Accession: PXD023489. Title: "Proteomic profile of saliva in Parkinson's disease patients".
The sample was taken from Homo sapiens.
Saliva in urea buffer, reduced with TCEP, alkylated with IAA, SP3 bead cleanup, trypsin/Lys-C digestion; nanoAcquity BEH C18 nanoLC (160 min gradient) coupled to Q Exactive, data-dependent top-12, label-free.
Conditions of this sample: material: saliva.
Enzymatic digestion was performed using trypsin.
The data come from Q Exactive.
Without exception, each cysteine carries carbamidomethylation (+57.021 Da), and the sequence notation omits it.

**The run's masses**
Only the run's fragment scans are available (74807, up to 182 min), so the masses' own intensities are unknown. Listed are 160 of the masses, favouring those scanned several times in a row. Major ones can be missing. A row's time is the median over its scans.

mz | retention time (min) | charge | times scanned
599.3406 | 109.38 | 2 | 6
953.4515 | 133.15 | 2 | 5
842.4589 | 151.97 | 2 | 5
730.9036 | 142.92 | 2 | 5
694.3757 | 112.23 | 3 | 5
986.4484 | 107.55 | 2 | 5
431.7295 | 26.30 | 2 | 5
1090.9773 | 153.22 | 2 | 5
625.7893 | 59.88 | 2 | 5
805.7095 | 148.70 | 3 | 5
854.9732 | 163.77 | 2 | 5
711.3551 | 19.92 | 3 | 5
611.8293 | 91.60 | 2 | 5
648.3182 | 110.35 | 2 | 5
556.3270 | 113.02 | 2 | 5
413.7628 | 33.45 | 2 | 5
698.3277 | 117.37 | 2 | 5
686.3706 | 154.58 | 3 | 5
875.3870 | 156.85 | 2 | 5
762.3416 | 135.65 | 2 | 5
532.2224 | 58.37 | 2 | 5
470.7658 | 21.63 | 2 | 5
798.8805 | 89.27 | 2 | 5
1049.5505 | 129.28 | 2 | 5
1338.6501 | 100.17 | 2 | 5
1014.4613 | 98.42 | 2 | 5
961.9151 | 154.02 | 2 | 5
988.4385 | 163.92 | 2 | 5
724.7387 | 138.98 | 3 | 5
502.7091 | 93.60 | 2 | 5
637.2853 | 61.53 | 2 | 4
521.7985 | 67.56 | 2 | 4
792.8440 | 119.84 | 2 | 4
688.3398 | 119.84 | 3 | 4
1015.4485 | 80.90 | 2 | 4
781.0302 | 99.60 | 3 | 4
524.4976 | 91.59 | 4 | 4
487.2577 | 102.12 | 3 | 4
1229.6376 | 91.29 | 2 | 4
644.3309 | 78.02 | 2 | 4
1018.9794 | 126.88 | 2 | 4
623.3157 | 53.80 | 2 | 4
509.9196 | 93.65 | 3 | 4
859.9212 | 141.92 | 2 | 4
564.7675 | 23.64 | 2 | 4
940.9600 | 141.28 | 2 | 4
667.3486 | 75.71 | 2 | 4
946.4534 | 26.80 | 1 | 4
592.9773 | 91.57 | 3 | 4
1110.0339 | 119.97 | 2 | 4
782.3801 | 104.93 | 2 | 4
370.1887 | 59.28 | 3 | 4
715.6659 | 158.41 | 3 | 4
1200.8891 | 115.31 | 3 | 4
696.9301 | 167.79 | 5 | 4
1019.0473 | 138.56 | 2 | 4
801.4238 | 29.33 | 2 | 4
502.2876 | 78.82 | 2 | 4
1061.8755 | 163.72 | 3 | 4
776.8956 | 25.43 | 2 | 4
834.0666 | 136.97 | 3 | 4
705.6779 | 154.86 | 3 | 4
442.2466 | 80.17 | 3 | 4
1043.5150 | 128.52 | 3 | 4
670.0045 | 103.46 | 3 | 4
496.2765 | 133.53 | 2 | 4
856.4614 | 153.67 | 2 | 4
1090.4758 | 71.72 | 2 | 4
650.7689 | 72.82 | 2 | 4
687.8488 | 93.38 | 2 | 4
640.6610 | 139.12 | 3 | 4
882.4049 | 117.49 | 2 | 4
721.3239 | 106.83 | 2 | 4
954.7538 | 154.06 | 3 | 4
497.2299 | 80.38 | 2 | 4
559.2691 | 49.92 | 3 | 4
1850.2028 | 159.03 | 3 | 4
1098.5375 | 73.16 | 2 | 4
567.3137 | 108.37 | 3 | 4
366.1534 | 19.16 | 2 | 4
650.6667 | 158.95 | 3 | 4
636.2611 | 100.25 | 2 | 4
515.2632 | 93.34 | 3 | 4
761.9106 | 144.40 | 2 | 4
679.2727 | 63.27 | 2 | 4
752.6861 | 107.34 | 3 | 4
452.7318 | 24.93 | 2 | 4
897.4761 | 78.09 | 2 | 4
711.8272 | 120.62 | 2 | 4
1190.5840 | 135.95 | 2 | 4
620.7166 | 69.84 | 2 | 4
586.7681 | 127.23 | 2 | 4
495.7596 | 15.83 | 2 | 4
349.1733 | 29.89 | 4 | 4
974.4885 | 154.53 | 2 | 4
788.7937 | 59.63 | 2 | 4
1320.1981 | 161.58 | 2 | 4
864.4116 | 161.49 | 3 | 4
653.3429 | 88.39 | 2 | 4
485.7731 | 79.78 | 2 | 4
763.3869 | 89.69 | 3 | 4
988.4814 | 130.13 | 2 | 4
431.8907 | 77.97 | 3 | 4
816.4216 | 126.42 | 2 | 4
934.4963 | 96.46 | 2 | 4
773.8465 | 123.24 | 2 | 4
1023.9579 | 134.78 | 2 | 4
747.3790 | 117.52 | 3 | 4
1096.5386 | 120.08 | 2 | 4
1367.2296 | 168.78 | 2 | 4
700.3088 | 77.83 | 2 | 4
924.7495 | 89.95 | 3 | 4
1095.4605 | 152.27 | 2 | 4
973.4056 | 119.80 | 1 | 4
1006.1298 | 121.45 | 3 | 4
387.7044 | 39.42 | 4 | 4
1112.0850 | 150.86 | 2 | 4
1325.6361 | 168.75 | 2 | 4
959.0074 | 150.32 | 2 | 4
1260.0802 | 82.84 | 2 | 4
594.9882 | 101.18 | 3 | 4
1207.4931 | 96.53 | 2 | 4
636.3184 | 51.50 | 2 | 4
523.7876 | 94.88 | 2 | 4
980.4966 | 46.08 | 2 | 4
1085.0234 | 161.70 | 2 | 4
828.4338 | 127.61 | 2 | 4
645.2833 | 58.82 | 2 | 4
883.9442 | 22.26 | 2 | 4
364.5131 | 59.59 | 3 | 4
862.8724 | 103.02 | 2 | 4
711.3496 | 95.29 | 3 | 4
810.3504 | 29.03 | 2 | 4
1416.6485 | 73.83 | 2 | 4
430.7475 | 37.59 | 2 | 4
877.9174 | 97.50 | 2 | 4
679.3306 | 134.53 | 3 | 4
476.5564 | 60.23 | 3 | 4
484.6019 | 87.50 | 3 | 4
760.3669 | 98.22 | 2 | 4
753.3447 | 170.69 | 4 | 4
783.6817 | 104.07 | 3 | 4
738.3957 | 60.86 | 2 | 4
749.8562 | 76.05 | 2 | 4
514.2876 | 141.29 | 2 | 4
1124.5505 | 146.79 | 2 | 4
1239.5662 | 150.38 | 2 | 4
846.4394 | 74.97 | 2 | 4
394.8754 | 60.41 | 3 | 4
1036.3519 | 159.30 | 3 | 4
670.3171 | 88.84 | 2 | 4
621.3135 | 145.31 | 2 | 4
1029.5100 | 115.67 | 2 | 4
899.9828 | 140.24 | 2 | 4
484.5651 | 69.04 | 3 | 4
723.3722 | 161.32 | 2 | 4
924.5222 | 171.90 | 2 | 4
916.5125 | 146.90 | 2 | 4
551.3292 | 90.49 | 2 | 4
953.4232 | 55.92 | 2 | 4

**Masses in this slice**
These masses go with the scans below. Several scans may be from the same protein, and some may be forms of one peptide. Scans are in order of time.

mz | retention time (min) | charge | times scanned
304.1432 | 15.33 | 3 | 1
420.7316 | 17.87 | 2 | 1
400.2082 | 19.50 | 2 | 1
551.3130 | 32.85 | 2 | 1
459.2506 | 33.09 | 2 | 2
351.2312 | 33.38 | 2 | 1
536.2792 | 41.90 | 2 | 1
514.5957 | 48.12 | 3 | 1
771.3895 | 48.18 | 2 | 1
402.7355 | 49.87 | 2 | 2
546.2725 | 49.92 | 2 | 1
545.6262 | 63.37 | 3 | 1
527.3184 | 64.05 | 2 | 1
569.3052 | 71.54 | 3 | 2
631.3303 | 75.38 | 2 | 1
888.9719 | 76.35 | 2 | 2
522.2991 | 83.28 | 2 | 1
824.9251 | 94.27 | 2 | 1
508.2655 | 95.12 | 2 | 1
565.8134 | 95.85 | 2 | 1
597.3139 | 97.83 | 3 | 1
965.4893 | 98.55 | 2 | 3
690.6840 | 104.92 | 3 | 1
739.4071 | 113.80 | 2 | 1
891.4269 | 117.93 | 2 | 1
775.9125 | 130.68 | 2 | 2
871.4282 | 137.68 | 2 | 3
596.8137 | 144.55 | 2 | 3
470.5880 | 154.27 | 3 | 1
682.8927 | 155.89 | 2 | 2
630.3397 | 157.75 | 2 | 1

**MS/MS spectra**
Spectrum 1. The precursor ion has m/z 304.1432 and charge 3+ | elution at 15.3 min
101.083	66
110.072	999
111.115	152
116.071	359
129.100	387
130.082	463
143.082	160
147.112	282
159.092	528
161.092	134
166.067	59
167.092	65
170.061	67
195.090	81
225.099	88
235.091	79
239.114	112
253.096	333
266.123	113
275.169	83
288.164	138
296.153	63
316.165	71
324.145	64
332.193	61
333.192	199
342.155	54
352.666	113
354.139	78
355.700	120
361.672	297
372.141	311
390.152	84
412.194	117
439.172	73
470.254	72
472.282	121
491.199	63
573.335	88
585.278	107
Best match: STHDHWK
Est. probability: 99%
Protein: Inorganic pyrophosphatase (PPA1, Q15181)
Assignments: 110.072 imm. H; 159.092 imm. W; 361.672 y5^2+; 147.112 y1; 333.192 y2; 161.092 a2; 412.194 y6^2+; 352.666 y5-18^2+; 239.114 internal-TH; 585.278 y4; 390.152 internal-HDH; 354.139 internal-THD; 439.172 internal-DHW; 470.254 y3; 316.165 y2-17; 324.145 internal-HW; 296.153 internal-HW-28; 491.199 internal-THDH

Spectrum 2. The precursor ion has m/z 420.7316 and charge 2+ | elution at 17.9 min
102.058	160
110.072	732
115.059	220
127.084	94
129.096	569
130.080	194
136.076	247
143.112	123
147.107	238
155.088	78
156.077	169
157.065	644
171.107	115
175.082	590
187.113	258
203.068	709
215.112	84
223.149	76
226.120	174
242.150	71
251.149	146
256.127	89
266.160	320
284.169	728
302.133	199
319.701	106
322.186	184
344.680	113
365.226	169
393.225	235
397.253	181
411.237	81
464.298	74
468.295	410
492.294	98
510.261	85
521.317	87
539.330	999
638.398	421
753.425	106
Best match: SDVAALHK
Est. probability: 99%
Protein: Annexin A1 (ANXA1, P04083)
Assignments: 539.330 y5; 110.072 imm. H; 284.169 y2; 203.068 b2; 638.398 y6; 468.295 y4; 266.160 y2-18; 393.225 internal-AALH; 302.133 b3; 322.186 internal-ALH; 397.253 y3; 251.149 internal-LH; 753.425 y7; 319.701 y6^2+; 242.150 internal-VAA

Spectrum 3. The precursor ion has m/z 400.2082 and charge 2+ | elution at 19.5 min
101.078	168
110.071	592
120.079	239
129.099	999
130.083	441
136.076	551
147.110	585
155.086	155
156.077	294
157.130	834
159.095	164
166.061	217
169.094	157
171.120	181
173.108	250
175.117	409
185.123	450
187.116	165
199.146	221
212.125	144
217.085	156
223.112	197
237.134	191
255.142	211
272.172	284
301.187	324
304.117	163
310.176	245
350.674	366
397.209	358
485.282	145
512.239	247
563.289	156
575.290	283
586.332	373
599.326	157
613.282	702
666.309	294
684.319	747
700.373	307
Best match: VHDFPGK
Est. probability: 40%
Protein: Complement C3 (C3, P01024), if the peptide is right
Assignments: 110.071 imm. H; 147.110 y1; 350.674 y6^2+; 301.187 y3; 120.079 imm. F; 237.134 b2

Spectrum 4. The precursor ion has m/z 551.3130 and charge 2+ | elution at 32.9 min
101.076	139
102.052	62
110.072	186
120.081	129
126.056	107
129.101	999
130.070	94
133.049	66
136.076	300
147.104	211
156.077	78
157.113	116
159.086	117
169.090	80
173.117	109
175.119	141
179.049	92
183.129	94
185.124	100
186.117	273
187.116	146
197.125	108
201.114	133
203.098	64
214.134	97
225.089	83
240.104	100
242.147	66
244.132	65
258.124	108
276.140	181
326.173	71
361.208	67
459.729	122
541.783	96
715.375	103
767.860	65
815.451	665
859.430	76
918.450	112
Best match: TGKPLDETLK
Est. probability: 60%
Protein: Annexin A1 (ANXA1, P04083), if the peptide is right
Assignments: 129.101 y1-18; 815.451 y7

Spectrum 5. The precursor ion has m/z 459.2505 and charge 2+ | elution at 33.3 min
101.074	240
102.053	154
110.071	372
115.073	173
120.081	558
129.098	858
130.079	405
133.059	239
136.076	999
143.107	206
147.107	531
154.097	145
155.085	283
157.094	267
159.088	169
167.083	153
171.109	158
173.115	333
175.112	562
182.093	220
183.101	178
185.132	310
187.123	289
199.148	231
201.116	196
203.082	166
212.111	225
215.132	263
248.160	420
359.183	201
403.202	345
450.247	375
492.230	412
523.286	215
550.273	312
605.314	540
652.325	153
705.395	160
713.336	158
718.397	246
Best match: QAILDETK
Est. probability: 98%
Protein: Annexin A1 (ANXA1, P04083)
Assignments: 605.314 y5; 248.160 y2; 492.230 y4; 450.247 parent-18^2+; 718.397 y6; 182.093 b2-18; 523.286 b5-18; 652.325 b6-18

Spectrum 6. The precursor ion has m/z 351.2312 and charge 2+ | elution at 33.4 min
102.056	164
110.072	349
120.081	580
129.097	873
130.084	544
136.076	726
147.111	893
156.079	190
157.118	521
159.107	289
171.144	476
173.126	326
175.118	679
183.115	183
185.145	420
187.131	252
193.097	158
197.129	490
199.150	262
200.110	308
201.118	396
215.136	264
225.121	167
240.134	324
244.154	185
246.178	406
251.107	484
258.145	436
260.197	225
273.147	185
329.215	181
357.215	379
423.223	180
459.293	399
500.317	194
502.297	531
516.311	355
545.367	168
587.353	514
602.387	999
Best match: VGSLVVK
Est. probability: 98%
Protein: Complement C3 (C3, P01024) (or a close relative)
Assignments: 602.387 y6; 147.111 y1; 246.178 y2; 357.215 b4; 545.367 y5

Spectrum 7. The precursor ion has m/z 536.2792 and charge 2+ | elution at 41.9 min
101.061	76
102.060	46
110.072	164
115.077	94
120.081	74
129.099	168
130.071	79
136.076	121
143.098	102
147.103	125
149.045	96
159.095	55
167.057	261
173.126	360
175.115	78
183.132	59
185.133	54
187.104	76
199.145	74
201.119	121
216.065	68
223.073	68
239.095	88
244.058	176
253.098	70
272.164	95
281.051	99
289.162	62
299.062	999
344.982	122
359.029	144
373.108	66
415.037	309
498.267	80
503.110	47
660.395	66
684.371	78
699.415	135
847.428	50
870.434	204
Best match: SIGESVPEPR selected as M+1
Est. probability: 75%
Assignments: 173.126 a2; 870.434 y8; 498.267 y4; 684.371 y6

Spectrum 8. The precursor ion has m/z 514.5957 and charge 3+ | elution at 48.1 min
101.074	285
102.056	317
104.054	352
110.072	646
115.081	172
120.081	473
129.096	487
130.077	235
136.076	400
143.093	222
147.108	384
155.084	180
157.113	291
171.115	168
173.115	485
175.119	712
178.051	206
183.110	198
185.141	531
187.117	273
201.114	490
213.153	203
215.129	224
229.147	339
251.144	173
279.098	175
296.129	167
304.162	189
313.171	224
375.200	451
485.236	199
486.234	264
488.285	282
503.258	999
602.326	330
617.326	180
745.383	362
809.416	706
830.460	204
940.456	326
Best match: VILHSGSDMVQAER
Est. probability: 90%
Protein: Complement C3 (C3, P01024)
Assignments: 503.258 y4; 175.119 y1; 809.416 b8; 110.072 imm. H; 375.200 y3; 104.054 imm. M; 602.326 y5; 940.456 b9; 102.056 imm. E; 486.234 y4-17; 304.162 y2

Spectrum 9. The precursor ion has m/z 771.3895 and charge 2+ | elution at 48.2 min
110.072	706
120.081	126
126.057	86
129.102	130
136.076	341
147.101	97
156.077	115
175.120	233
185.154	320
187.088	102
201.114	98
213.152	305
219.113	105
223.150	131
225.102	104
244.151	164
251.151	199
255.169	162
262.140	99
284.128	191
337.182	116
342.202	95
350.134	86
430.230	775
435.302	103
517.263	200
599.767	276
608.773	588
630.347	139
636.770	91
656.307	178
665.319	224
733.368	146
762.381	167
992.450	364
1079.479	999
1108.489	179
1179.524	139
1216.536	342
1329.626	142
Best match: VILHSGSDMVQAER
Est. probability: 90%
Protein: Complement C3 (C3, P01024)
Assignments: 1079.479 y10; 110.072 imm. H; 608.773 y11^2+; 992.450 y9; 1216.536 y11; 599.767 y11-18^2+; 175.120 y1; 665.319 y12^2+; 251.151 internal-LH; 656.307 y12-18^2+; 762.381 parent-18^2+; 733.368 y6; 1329.626 y12

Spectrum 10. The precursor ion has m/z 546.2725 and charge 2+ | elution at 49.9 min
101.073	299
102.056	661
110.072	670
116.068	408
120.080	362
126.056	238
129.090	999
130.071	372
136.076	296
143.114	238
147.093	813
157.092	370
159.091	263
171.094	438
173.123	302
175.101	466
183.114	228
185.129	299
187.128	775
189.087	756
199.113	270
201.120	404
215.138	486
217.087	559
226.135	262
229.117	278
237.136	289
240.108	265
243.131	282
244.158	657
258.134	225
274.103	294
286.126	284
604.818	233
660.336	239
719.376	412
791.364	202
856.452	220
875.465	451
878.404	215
Best match: SEGVCLAVEK
Est. probability: 65%
Protein: Proteasome subunit alpha type-5 (PSMA5, P28066), if the peptide is right
Assignments: 189.087 a2; 102.056 imm. E; 875.465 y8; 719.376 y6; 274.103 b3

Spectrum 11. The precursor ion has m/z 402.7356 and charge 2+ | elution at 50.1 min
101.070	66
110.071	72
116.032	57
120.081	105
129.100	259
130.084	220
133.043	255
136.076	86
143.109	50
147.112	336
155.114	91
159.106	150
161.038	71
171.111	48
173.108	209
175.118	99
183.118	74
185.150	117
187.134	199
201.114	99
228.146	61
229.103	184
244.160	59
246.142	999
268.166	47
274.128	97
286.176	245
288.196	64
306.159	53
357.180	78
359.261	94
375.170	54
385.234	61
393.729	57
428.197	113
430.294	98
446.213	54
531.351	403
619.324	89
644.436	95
Best match: CLTAIVK
Est. probability: 99%
Protein: Annexin A1 (ANXA1, P04083)
Assignments: 531.351 y5; 147.112 y1; 133.043 a1; 286.176 internal-LTA; 130.084 y1-17; 428.197 b4-18; 430.294 y4; 644.436 y6; 359.261 y3; 393.729 parent-18^2+; 446.213 b4; 375.170 b3; 268.166 internal-LTA-18

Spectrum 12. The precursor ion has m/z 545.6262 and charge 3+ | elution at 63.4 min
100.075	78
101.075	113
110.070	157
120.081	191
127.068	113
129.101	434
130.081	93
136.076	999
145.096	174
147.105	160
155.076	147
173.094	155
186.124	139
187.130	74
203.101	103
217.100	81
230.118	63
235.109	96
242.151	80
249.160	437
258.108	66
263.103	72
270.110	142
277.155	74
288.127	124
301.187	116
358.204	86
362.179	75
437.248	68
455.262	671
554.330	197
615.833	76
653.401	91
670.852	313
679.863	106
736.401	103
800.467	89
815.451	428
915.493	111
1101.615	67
Best match: YLQETGKPLDETLK
Est. probability: 90%
Protein: Annexin A1 (ANXA1, P04083)
Assignments: 136.076 imm. Y; 249.160 a2; 129.101 y1-18; 815.451 y7; 670.852 y12-18^2+; 679.863 y12^2+; 736.401 y13^2+; 615.833 y11^2+; 277.155 b2; 1101.615 y10

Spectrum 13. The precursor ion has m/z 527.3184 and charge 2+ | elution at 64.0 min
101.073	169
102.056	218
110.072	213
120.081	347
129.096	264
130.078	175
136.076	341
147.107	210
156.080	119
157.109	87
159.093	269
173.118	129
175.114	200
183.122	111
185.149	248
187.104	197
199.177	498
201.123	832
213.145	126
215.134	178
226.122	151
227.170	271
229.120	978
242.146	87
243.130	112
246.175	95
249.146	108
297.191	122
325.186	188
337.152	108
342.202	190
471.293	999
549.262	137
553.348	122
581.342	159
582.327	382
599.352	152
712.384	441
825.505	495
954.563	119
Best match: VELIQPGAVK
Est. probability: 99%
Protein: Complement C3 (C3, P01024)
Assignments: 471.293 y5; 229.120 b2; 201.123 a2; 582.327 y6-17; 102.056 imm. E; 342.202 b3; 325.186 internal-PGAV; 599.352 y6; 954.563 y9

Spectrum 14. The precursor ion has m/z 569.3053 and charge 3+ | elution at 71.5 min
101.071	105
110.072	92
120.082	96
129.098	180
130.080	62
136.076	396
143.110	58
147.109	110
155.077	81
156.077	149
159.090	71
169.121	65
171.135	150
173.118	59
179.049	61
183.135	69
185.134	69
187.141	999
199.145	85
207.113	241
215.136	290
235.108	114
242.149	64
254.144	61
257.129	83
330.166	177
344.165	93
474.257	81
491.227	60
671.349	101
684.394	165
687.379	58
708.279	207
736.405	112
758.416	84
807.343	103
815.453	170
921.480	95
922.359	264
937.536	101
Best match: AYLQETGKPLDETLK
Est. probability: 55%
Protein: Annexin A1 (ANXA1, P04083), if the peptide is right
Assignments: 136.076 imm. Y; 207.113 a2; 815.453 y7; 235.108 b2; 736.405 y13^2+; 101.071 imm. Q; 671.349 y12-17^2+

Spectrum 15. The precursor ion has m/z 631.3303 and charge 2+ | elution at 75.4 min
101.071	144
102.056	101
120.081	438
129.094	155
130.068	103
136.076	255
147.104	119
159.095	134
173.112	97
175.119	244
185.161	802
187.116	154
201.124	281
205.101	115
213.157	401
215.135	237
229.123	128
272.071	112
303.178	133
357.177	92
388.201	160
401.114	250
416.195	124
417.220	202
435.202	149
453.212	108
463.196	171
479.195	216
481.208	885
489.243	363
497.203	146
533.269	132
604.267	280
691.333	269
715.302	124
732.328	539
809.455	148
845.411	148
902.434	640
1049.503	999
Best match: VIFGIQDGEQR
Est. probability: 99%
Protein: Complement C3 (C3, P01024)
Assignments: 1049.503 y9; 902.434 y8; 732.328 y6; 120.081 imm. F; 489.243 y4; 604.267 y5; 175.119 y1; 845.411 y7; 101.071 imm. Q; 303.178 y2; 715.302 y6-17; 102.056 imm. E; 357.177 internal-IQD

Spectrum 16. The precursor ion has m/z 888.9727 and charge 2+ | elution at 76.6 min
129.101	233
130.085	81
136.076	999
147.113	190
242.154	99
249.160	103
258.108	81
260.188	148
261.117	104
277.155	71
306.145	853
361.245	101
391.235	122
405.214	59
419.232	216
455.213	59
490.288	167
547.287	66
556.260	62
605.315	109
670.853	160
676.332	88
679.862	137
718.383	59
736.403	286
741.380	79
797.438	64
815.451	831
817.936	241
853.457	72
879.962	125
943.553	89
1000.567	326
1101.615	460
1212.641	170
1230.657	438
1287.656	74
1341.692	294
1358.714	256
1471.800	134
Compared with scan 12, the neutral mass is about 142.07 Da heavier. The peaks in common include that scan's y7, y10, y12^2+ and y13^2+. Moved by the same mass: scan 12's b2 to 419.232 (b4 here).
Best match: AAYLQETGKPLDETLK
Est. probability: 99%
Protein: Annexin A1 (ANXA1, P04083)
Assignments: 136.076 imm. Y; 306.145 b3; 815.451 y7; 1101.615 y10; 1230.657 y11; 1000.567 y9; 1341.692 y12-17; 736.403 y13^2+; 1358.714 y12; 817.936 y14^2+; 129.101 y1-18; 419.232 b4; 147.113 y1; 1212.641 y11-18; 490.288 y4; 670.853 y12-18^2+; 679.862 y12^2+; 1471.800 y13; 879.962 parent-18^2+; 391.235 a4; 605.315 y5; 249.160 internal-YL-28; 361.245 y3; 943.553 y8; 676.332 b6; 258.108 internal-QE; 130.085 y1-17; 1287.656 b12; 853.457 y15^2+; 277.155 internal-YL; 547.287 b5; 797.438 y7-18; 556.260 internal-PLDET; 455.213 internal-PLDE; 405.214 internal-YLQ

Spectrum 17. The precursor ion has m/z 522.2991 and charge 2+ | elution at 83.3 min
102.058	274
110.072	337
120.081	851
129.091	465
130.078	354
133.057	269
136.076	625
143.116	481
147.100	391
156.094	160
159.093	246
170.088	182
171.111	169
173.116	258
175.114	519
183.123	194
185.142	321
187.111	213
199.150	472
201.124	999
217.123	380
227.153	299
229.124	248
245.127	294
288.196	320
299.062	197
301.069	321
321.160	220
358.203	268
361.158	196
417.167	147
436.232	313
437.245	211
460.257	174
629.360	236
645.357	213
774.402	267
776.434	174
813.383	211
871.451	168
Best match: GLPFVTAPNK
Est. probability: 50%
Protein: Fumarate hydratase, mitochondrial (FH, P07954), if the peptide is right
Assignments: 120.081 imm. F; 143.116 a2; 358.203 y3; 629.360 y6; 437.245 y8^2+; 776.434 y7; 171.111 b2

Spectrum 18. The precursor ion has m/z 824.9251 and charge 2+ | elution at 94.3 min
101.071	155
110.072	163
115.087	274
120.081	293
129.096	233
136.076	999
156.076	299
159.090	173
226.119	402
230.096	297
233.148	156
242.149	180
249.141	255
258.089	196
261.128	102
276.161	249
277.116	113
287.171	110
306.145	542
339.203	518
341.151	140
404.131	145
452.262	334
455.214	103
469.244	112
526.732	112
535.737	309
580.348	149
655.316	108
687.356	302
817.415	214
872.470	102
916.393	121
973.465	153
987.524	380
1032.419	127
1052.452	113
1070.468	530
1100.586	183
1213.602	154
Relative to scan 16, the neutral mass is about 128.10 Da lighter. Shared peaks include scan 16's b3. Moved by the same mass: scan 16's y3 to 233.148 (y2 here), y7 to 687.356 (y6 here), y9 to 872.470 (y8 here).
Best match: AAYLQETGKPLDETL
Est. probability: 75%
Protein: Annexin A1 (ANXA1, P04083), if the peptide is right
Assignments: 136.076 imm. Y; 306.145 b3; 687.356 y6; 115.087 a2; 233.148 y2; 101.071 imm. Q; 1213.602 y11-17; 287.171 internal-TGK; 455.214 internal-PLDE; 872.470 y8

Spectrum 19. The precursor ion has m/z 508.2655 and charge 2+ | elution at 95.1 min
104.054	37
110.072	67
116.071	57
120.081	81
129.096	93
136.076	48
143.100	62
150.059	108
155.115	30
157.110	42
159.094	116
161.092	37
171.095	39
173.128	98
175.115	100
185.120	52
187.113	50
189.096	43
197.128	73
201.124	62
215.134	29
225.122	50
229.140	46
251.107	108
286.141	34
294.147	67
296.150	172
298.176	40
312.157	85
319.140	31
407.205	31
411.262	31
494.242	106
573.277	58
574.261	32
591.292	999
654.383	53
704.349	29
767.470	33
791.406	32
Best match: TTMIAHISAA
Est. probability: 40%
Protein: Kinesin-like protein KIF26B (KIF26B, Q2KJY2), if the peptide is right
Assignments: 110.072 imm. H; 161.092 y2; 104.054 imm. M

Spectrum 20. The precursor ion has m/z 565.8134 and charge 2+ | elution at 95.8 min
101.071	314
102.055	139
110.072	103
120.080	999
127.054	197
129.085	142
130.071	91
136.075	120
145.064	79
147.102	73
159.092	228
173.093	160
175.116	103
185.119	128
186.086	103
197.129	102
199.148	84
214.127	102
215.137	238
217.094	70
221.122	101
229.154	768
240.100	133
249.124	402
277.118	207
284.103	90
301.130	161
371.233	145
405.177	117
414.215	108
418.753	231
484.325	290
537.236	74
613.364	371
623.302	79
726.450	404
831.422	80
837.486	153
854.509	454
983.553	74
Best match: FEQLELRPV
Est. probability: 99%
Protein: Complement C4-B (C4B, P0C0L5) (or a close relative)
Assignments: 120.080 imm. F; 854.509 y7; 726.450 y6; 249.124 a2; 613.364 y5; 101.071 imm. Q; 484.325 y4; 215.137 y2; 418.753 y7-18^2+; 277.118 b2; 837.486 y7-17; 102.055 imm. E; 405.177 b3; 197.129 y2-18; 983.553 y8

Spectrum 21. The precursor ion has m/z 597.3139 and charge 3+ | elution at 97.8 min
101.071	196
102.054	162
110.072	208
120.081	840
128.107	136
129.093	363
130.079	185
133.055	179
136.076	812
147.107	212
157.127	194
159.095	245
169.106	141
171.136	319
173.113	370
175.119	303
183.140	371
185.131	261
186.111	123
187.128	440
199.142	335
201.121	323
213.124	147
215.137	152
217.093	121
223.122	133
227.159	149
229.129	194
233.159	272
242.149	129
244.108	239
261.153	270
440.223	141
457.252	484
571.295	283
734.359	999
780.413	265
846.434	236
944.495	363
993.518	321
Best match: LFLQTDQPIYNPGQR
Est. probability: 90%
Protein: Complement C4-B (C4B, P0C0L5) (or a close relative)
Assignments: 734.359 y6; 120.081 imm. F; 136.076 imm. Y; 457.252 y4; 944.495 y8; 175.119 y1; 571.295 y5; 846.434 b7; 101.071 imm. Q; 229.129 y4^2+; 440.223 y4-17; 242.149 internal-LQ

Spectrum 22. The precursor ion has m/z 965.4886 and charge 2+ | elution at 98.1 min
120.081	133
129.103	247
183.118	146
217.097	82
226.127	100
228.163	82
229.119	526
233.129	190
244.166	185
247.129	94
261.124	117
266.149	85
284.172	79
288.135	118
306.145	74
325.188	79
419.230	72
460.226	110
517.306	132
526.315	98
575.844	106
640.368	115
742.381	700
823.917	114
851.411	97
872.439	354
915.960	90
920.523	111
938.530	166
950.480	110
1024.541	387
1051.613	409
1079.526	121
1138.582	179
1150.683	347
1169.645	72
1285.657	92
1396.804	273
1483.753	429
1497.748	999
Best match: VSPYPTFNPSSDVAALHK
Est. probability: 90%
Protein: Annexin A1 (ANXA1, P04083)
Assignments: 742.381 y14^2+; 1483.753 y14; 1024.541 y10; 872.439 y16^2+; 129.103 y1-18; 1138.582 y11; 120.081 imm. F; 823.917 y15^2+; 1285.657 y12; 915.960 y17^2+; 266.149 b3-18; 284.172 y2

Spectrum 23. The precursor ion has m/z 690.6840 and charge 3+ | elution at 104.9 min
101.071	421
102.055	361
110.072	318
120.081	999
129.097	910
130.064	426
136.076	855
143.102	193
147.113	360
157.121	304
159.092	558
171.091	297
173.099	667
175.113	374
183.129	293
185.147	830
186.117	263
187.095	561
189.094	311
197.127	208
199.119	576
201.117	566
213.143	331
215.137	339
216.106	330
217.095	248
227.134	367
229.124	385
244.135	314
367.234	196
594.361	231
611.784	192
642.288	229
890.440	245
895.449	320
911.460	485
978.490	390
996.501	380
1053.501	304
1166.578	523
Best match: VPVAVQGEDTVQSLTQGDGVA
Est. probability: 90%
Protein: Complement C3 (C3, P01024)
Assignments: 101.071 imm. Q; 978.490 b10-18; 996.501 b10; 102.055 imm. E; 895.449 b9; 594.361 b6; 197.127 b2; 367.234 b4

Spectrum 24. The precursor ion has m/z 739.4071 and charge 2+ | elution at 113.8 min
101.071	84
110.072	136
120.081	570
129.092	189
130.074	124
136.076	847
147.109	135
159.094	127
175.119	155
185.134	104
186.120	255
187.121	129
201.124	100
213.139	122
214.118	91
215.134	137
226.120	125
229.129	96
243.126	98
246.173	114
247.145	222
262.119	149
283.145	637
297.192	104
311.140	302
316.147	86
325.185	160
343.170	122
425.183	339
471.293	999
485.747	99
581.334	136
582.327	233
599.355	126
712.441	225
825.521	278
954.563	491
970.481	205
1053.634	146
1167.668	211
Relative to scan 13, this peptide measures about 424.18 Da heavier. Shared peaks include scan 13's y5, y6 and y9.
Best match: YFNVELIQPGAVK
Est. probability: 99%
Protein: Complement C3 (C3, P01024)
Assignments: 471.293 y5; 136.076 imm. Y; 283.145 a2; 120.081 imm. F; 954.563 y9; 425.183 b3; 311.140 b2; 825.521 y8; 582.327 y6-17; 712.441 y7; 1167.668 y11; 325.185 internal-PGAV; 262.119 internal-FN; 1053.634 y10; 599.355 y6; 226.120 internal-QP; 214.118 internal-NV; 101.071 imm. Q

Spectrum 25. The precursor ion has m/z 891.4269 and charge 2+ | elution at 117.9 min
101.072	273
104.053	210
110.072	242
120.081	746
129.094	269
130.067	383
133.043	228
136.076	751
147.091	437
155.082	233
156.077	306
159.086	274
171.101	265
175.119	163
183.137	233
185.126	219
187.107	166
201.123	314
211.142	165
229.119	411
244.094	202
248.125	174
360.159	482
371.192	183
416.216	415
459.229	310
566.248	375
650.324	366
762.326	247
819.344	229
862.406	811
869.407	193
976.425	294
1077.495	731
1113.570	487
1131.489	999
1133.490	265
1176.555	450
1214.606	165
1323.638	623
Best match: DLMVFVTNPDGSPAYR
Est. probability: 99%
Protein: Complement C3 (C3, P01024)
Assignments: 862.406 y8; 136.076 imm. Y; 120.081 imm. F; 1077.495 y10; 1323.638 y12; 360.159 b3; 1176.555 y11; 229.119 b2; 650.324 y6; 201.123 a2; 459.229 b4; 104.053 imm. M; 175.119 y1

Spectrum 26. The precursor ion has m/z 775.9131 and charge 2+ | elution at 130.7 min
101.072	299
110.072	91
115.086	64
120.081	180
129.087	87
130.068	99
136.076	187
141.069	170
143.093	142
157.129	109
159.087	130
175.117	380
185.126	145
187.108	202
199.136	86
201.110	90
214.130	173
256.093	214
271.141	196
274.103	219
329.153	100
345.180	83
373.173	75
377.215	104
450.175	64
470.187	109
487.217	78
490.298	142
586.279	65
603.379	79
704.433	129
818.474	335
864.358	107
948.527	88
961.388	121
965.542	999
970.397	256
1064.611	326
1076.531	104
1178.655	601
Best match: GTDVNVFNTILTTR
Est. probability: 99%
Protein: Annexin A1 (ANXA1, P04083)
Assignments: 965.542 y8; 1178.655 y10; 175.117 y1; 818.474 y7; 1064.611 y9; 274.103 b3; 256.093 b3-18; 120.081 imm. F; 490.298 y4; 704.433 y6; 470.187 b5-17; 377.215 y3; 948.527 y8-17; 603.379 y5; 487.217 b5; 373.173 b4; 586.279 b6

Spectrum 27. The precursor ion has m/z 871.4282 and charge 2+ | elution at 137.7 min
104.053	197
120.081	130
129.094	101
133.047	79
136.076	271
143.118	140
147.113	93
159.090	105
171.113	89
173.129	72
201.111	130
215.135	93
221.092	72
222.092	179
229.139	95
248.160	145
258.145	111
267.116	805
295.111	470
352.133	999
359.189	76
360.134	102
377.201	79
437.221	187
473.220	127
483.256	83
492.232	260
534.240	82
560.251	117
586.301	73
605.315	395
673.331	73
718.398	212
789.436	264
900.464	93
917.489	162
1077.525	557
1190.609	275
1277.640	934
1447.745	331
Relative to scan 5, this peptide measures about 824.36 Da heavier. Recurring here: that scan's y2, y4, y5 and y6.
Best match: MYGISLCQAILDETK
Est. probability: 99%
Protein: Annexin A1 (ANXA1, P04083)
Assignments: 352.133 b3; 1277.640 y11; 267.116 a2; 1077.525 y9; 295.111 b2; 605.315 y5; 1447.745 y13; 1190.609 y10; 136.076 imm. Y; 789.436 y7; 492.232 y4; 718.398 y6; 104.053 imm. M; 917.489 y8; 248.160 y2; 143.118 internal-GI-28; 473.220 internal-LCQA; 258.145 internal-GIS; 360.134 internal-CQA; 900.464 y8-17; 147.113 y1; 171.113 internal-GI; 534.240 b5-18; 377.201 y3; 359.189 y3-18; 221.092 internal-YG

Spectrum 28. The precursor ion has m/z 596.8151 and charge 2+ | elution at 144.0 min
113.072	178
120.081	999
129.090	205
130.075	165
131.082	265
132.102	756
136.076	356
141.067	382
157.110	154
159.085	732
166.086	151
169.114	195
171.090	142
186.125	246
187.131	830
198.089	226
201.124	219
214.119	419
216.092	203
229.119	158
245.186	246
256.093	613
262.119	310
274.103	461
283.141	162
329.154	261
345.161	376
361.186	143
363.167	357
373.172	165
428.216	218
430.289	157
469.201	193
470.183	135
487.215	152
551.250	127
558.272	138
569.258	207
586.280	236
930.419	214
Relative to scan 26, this peptide measures about 358.20 Da lighter. Shared peaks include scan 26's b3, b4, b5 and b6. Moved by the same mass: scan 26's y4 to 132.102 (y1 here), y5 to 245.186 (y2 here).
Best match: GTDVNVFNTIL
Est. probability: 99%
Protein: Annexin A1 (ANXA1, P04083)
Assignments: 120.081 imm. F; 132.102 y1; 256.093 b3-18; 274.103 b3; 214.119 internal-VN; 141.067 b2-18; 363.167 internal-FNT; 262.119 internal-FN; 131.082 a2; 186.125 internal-VN-28; 245.186 y2; 586.280 b6; 428.216 internal-DVNV; 569.258 b6-17; 469.201 b5-18; 373.172 b4; 487.215 b5; 361.186 internal-NVF

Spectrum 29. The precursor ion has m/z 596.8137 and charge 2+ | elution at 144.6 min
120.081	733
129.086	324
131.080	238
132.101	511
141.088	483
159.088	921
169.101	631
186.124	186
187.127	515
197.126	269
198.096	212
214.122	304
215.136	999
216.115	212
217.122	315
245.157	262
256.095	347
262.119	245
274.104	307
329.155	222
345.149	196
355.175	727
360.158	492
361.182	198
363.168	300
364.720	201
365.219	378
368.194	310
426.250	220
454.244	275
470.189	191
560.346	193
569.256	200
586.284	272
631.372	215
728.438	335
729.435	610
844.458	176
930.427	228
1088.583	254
The same precursor as scan 28. Shared peaks include scan 28's b3, b6 and y1.
Best match: GTDVNVFNTIL
Est. probability: 80%
Protein: Annexin A1 (ANXA1, P04083), if the peptide is right
Assignments: 120.081 imm. F; 132.101 y1; 256.095 b3-18; 274.104 b3; 363.168 internal-FNT; 586.284 b6; 131.080 a2; 930.427 b9-18; 569.256 b6-17; 470.189 b5-17

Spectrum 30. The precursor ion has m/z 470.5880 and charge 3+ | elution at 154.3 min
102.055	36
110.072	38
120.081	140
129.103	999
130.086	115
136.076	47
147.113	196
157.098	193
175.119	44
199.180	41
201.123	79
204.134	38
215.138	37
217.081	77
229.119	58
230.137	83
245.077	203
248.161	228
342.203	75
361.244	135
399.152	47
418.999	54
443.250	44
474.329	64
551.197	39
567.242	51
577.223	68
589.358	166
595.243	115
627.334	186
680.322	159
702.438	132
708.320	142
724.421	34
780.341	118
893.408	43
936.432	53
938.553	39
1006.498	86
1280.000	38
Best match: GVDEATIIDILTK, carrying a sodium ion in place of a proton (+21.982 Da) at an undetermined site
Est. probability: 90%
Protein: Annexin A1 (ANXA1, P04083)
Assignments: 129.103 a2; 248.161 y2; 147.113 y1; 157.098 b2; 627.334 y11^2+; 589.358 y5; 680.322 a7; 708.320 b7; 361.244 y3; 702.438 y6; 595.243 b6; 130.086 y1-17; 201.123 internal-ID-28; 342.203 internal-IID; 577.223 b6-18; 474.329 y4; 229.119 internal-ID; 936.432 b9; 567.242 a6; 443.250 internal-TIID; 215.138 internal-TI; 102.055 imm. E

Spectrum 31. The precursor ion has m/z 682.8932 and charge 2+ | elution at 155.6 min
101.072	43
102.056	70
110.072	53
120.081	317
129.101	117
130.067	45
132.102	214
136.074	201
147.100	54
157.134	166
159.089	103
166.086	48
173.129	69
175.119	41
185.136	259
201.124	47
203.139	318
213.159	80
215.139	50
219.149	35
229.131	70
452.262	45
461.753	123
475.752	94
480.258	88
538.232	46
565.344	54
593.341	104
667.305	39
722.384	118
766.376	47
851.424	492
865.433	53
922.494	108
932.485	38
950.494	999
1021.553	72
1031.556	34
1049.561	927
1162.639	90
Best match: ALTGHLEEVVLAL
Est. probability: 99%
Protein: Annexin A1 (ANXA1, P04083)
Assignments: 950.494 b9; 1049.561 b10; 851.424 b8; 203.139 y2; 132.102 y1; 157.134 a2; 722.384 b7; 922.494 a9; 593.341 b6; 475.752 b9^2+; 1162.639 b11; 480.258 b5; 213.159 internal-VL; 102.056 imm. E; 565.344 a6; 110.072 imm. H; 215.139 internal-LT; 452.262 a5; 932.485 b9-18; 1031.556 b10-18

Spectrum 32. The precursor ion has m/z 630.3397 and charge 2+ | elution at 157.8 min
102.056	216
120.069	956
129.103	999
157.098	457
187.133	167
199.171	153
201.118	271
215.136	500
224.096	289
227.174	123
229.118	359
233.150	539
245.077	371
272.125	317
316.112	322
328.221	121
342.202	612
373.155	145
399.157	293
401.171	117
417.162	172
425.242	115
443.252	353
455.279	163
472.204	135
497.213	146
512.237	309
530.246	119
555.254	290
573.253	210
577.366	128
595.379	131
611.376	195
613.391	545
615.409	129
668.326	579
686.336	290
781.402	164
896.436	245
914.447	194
Best match: GVDEATIIDILT
Est. probability: 99%
Protein: Annexin A1 (ANXA1, P04083)
Assignments: 129.103 a2; 342.202 internal-IID; 668.326 b7-18; 233.150 y2; 157.098 b2; 245.077 internal-DE; 229.118 internal-ID; 443.252 y4-18; 316.112 internal-DEA; 272.125 b3; 686.336 b7; 896.436 b9-18; 102.056 y1-18; 573.253 b6; 914.447 b9; 417.162 internal-DEAT; 472.204 b5; 227.174 internal-II; 328.221 y3-18; 401.171 b4

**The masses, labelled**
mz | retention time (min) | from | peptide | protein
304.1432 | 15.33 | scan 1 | STHDHWK | PPA1
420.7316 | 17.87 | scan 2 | SDVAALHK | ANXA1
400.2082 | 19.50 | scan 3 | VHDFPGK (only a guess) | C3, if the peptide is right
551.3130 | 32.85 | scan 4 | TGKPLDETLK (uncertain) | ANXA1, if the peptide is right
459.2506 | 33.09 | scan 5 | QAILDETK | ANXA1
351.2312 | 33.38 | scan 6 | VGSLVVK | C3 (or a close relative)
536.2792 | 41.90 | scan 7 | SIGESVPEPR selected as M+1 (uncertain) | -
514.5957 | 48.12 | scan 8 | VILHSGSDMVQAER | C3
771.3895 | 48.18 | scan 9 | VILHSGSDMVQAER | C3
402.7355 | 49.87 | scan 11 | CLTAIVK | ANXA1
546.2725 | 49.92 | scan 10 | SEGVCLAVEK (uncertain) | PSMA5, if the peptide is right
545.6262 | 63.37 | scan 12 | YLQETGKPLDETLK | ANXA1
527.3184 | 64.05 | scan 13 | VELIQPGAVK | C3
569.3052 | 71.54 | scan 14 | AYLQETGKPLDETLK (uncertain) | ANXA1, if the peptide is right
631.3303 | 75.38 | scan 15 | VIFGIQDGEQR | C3
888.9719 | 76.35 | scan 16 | AAYLQETGKPLDETLK | ANXA1
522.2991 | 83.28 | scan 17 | GLPFVTAPNK (only a guess) | FH, if the peptide is right
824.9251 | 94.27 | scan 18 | AAYLQETGKPLDETL (uncertain) | ANXA1, if the peptide is right
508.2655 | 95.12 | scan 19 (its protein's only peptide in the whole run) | TTMIAHISAA (only a guess) | KIF26B, if the peptide is right (rests on one peptide)
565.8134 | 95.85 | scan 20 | FEQLELRPV | C4B (or a close relative)
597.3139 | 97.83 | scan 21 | LFLQTDQPIYNPGQR | C4B (or a close relative)
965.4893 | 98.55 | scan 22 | VSPYPTFNPSSDVAALHK | ANXA1
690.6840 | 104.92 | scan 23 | VPVAVQGEDTVQSLTQGDGVA | C3
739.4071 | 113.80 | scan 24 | YFNVELIQPGAVK | C3
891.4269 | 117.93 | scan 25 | DLMVFVTNPDGSPAYR | C3
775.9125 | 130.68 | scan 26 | GTDVNVFNTILTTR | ANXA1
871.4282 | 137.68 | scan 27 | MYGISLCQAILDETK | ANXA1
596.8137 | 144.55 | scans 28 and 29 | GTDVNVFNTIL | ANXA1
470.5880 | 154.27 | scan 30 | GVDEATIIDILTK plus a sodium ion in place of a proton (+21.982 Da), site not determined | ANXA1
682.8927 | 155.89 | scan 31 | ALTGHLEEVVLAL | ANXA1
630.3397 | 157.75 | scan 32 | GVDEATIIDILT | ANXA1

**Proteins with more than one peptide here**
- Scans 2, 5, 11, 12, 16, 22, 26, 27, 28, 30, 31 and 32: 12 peptides of Annexin A1 (ANXA1, P04083). These scans cover residues 36-53, 59-71, 82-97, 99-111, 215-228, 263-269 and 318-332 of its 346 residues. Scans 4, 14, 18 and 29 may belong here too.
- Scans 6, 8, 9, 13, 15, 23, 24 and 25: 7 peptides of Complement C3 (C3, P01024). These scans cover residues 271-281, 330-343, 371-407, 560-566 and 1466-1478 of its 1663 residues. 1 of the peptides could also come from a close relative. Scan 3 may belong here too.
- Scans 20 and 21: 2 peptides of Complement C4-B (C4B, P0C0L5). These scans cover residues 141-155 and 846-854 of its 1744 residues. Each could also come from a close relative.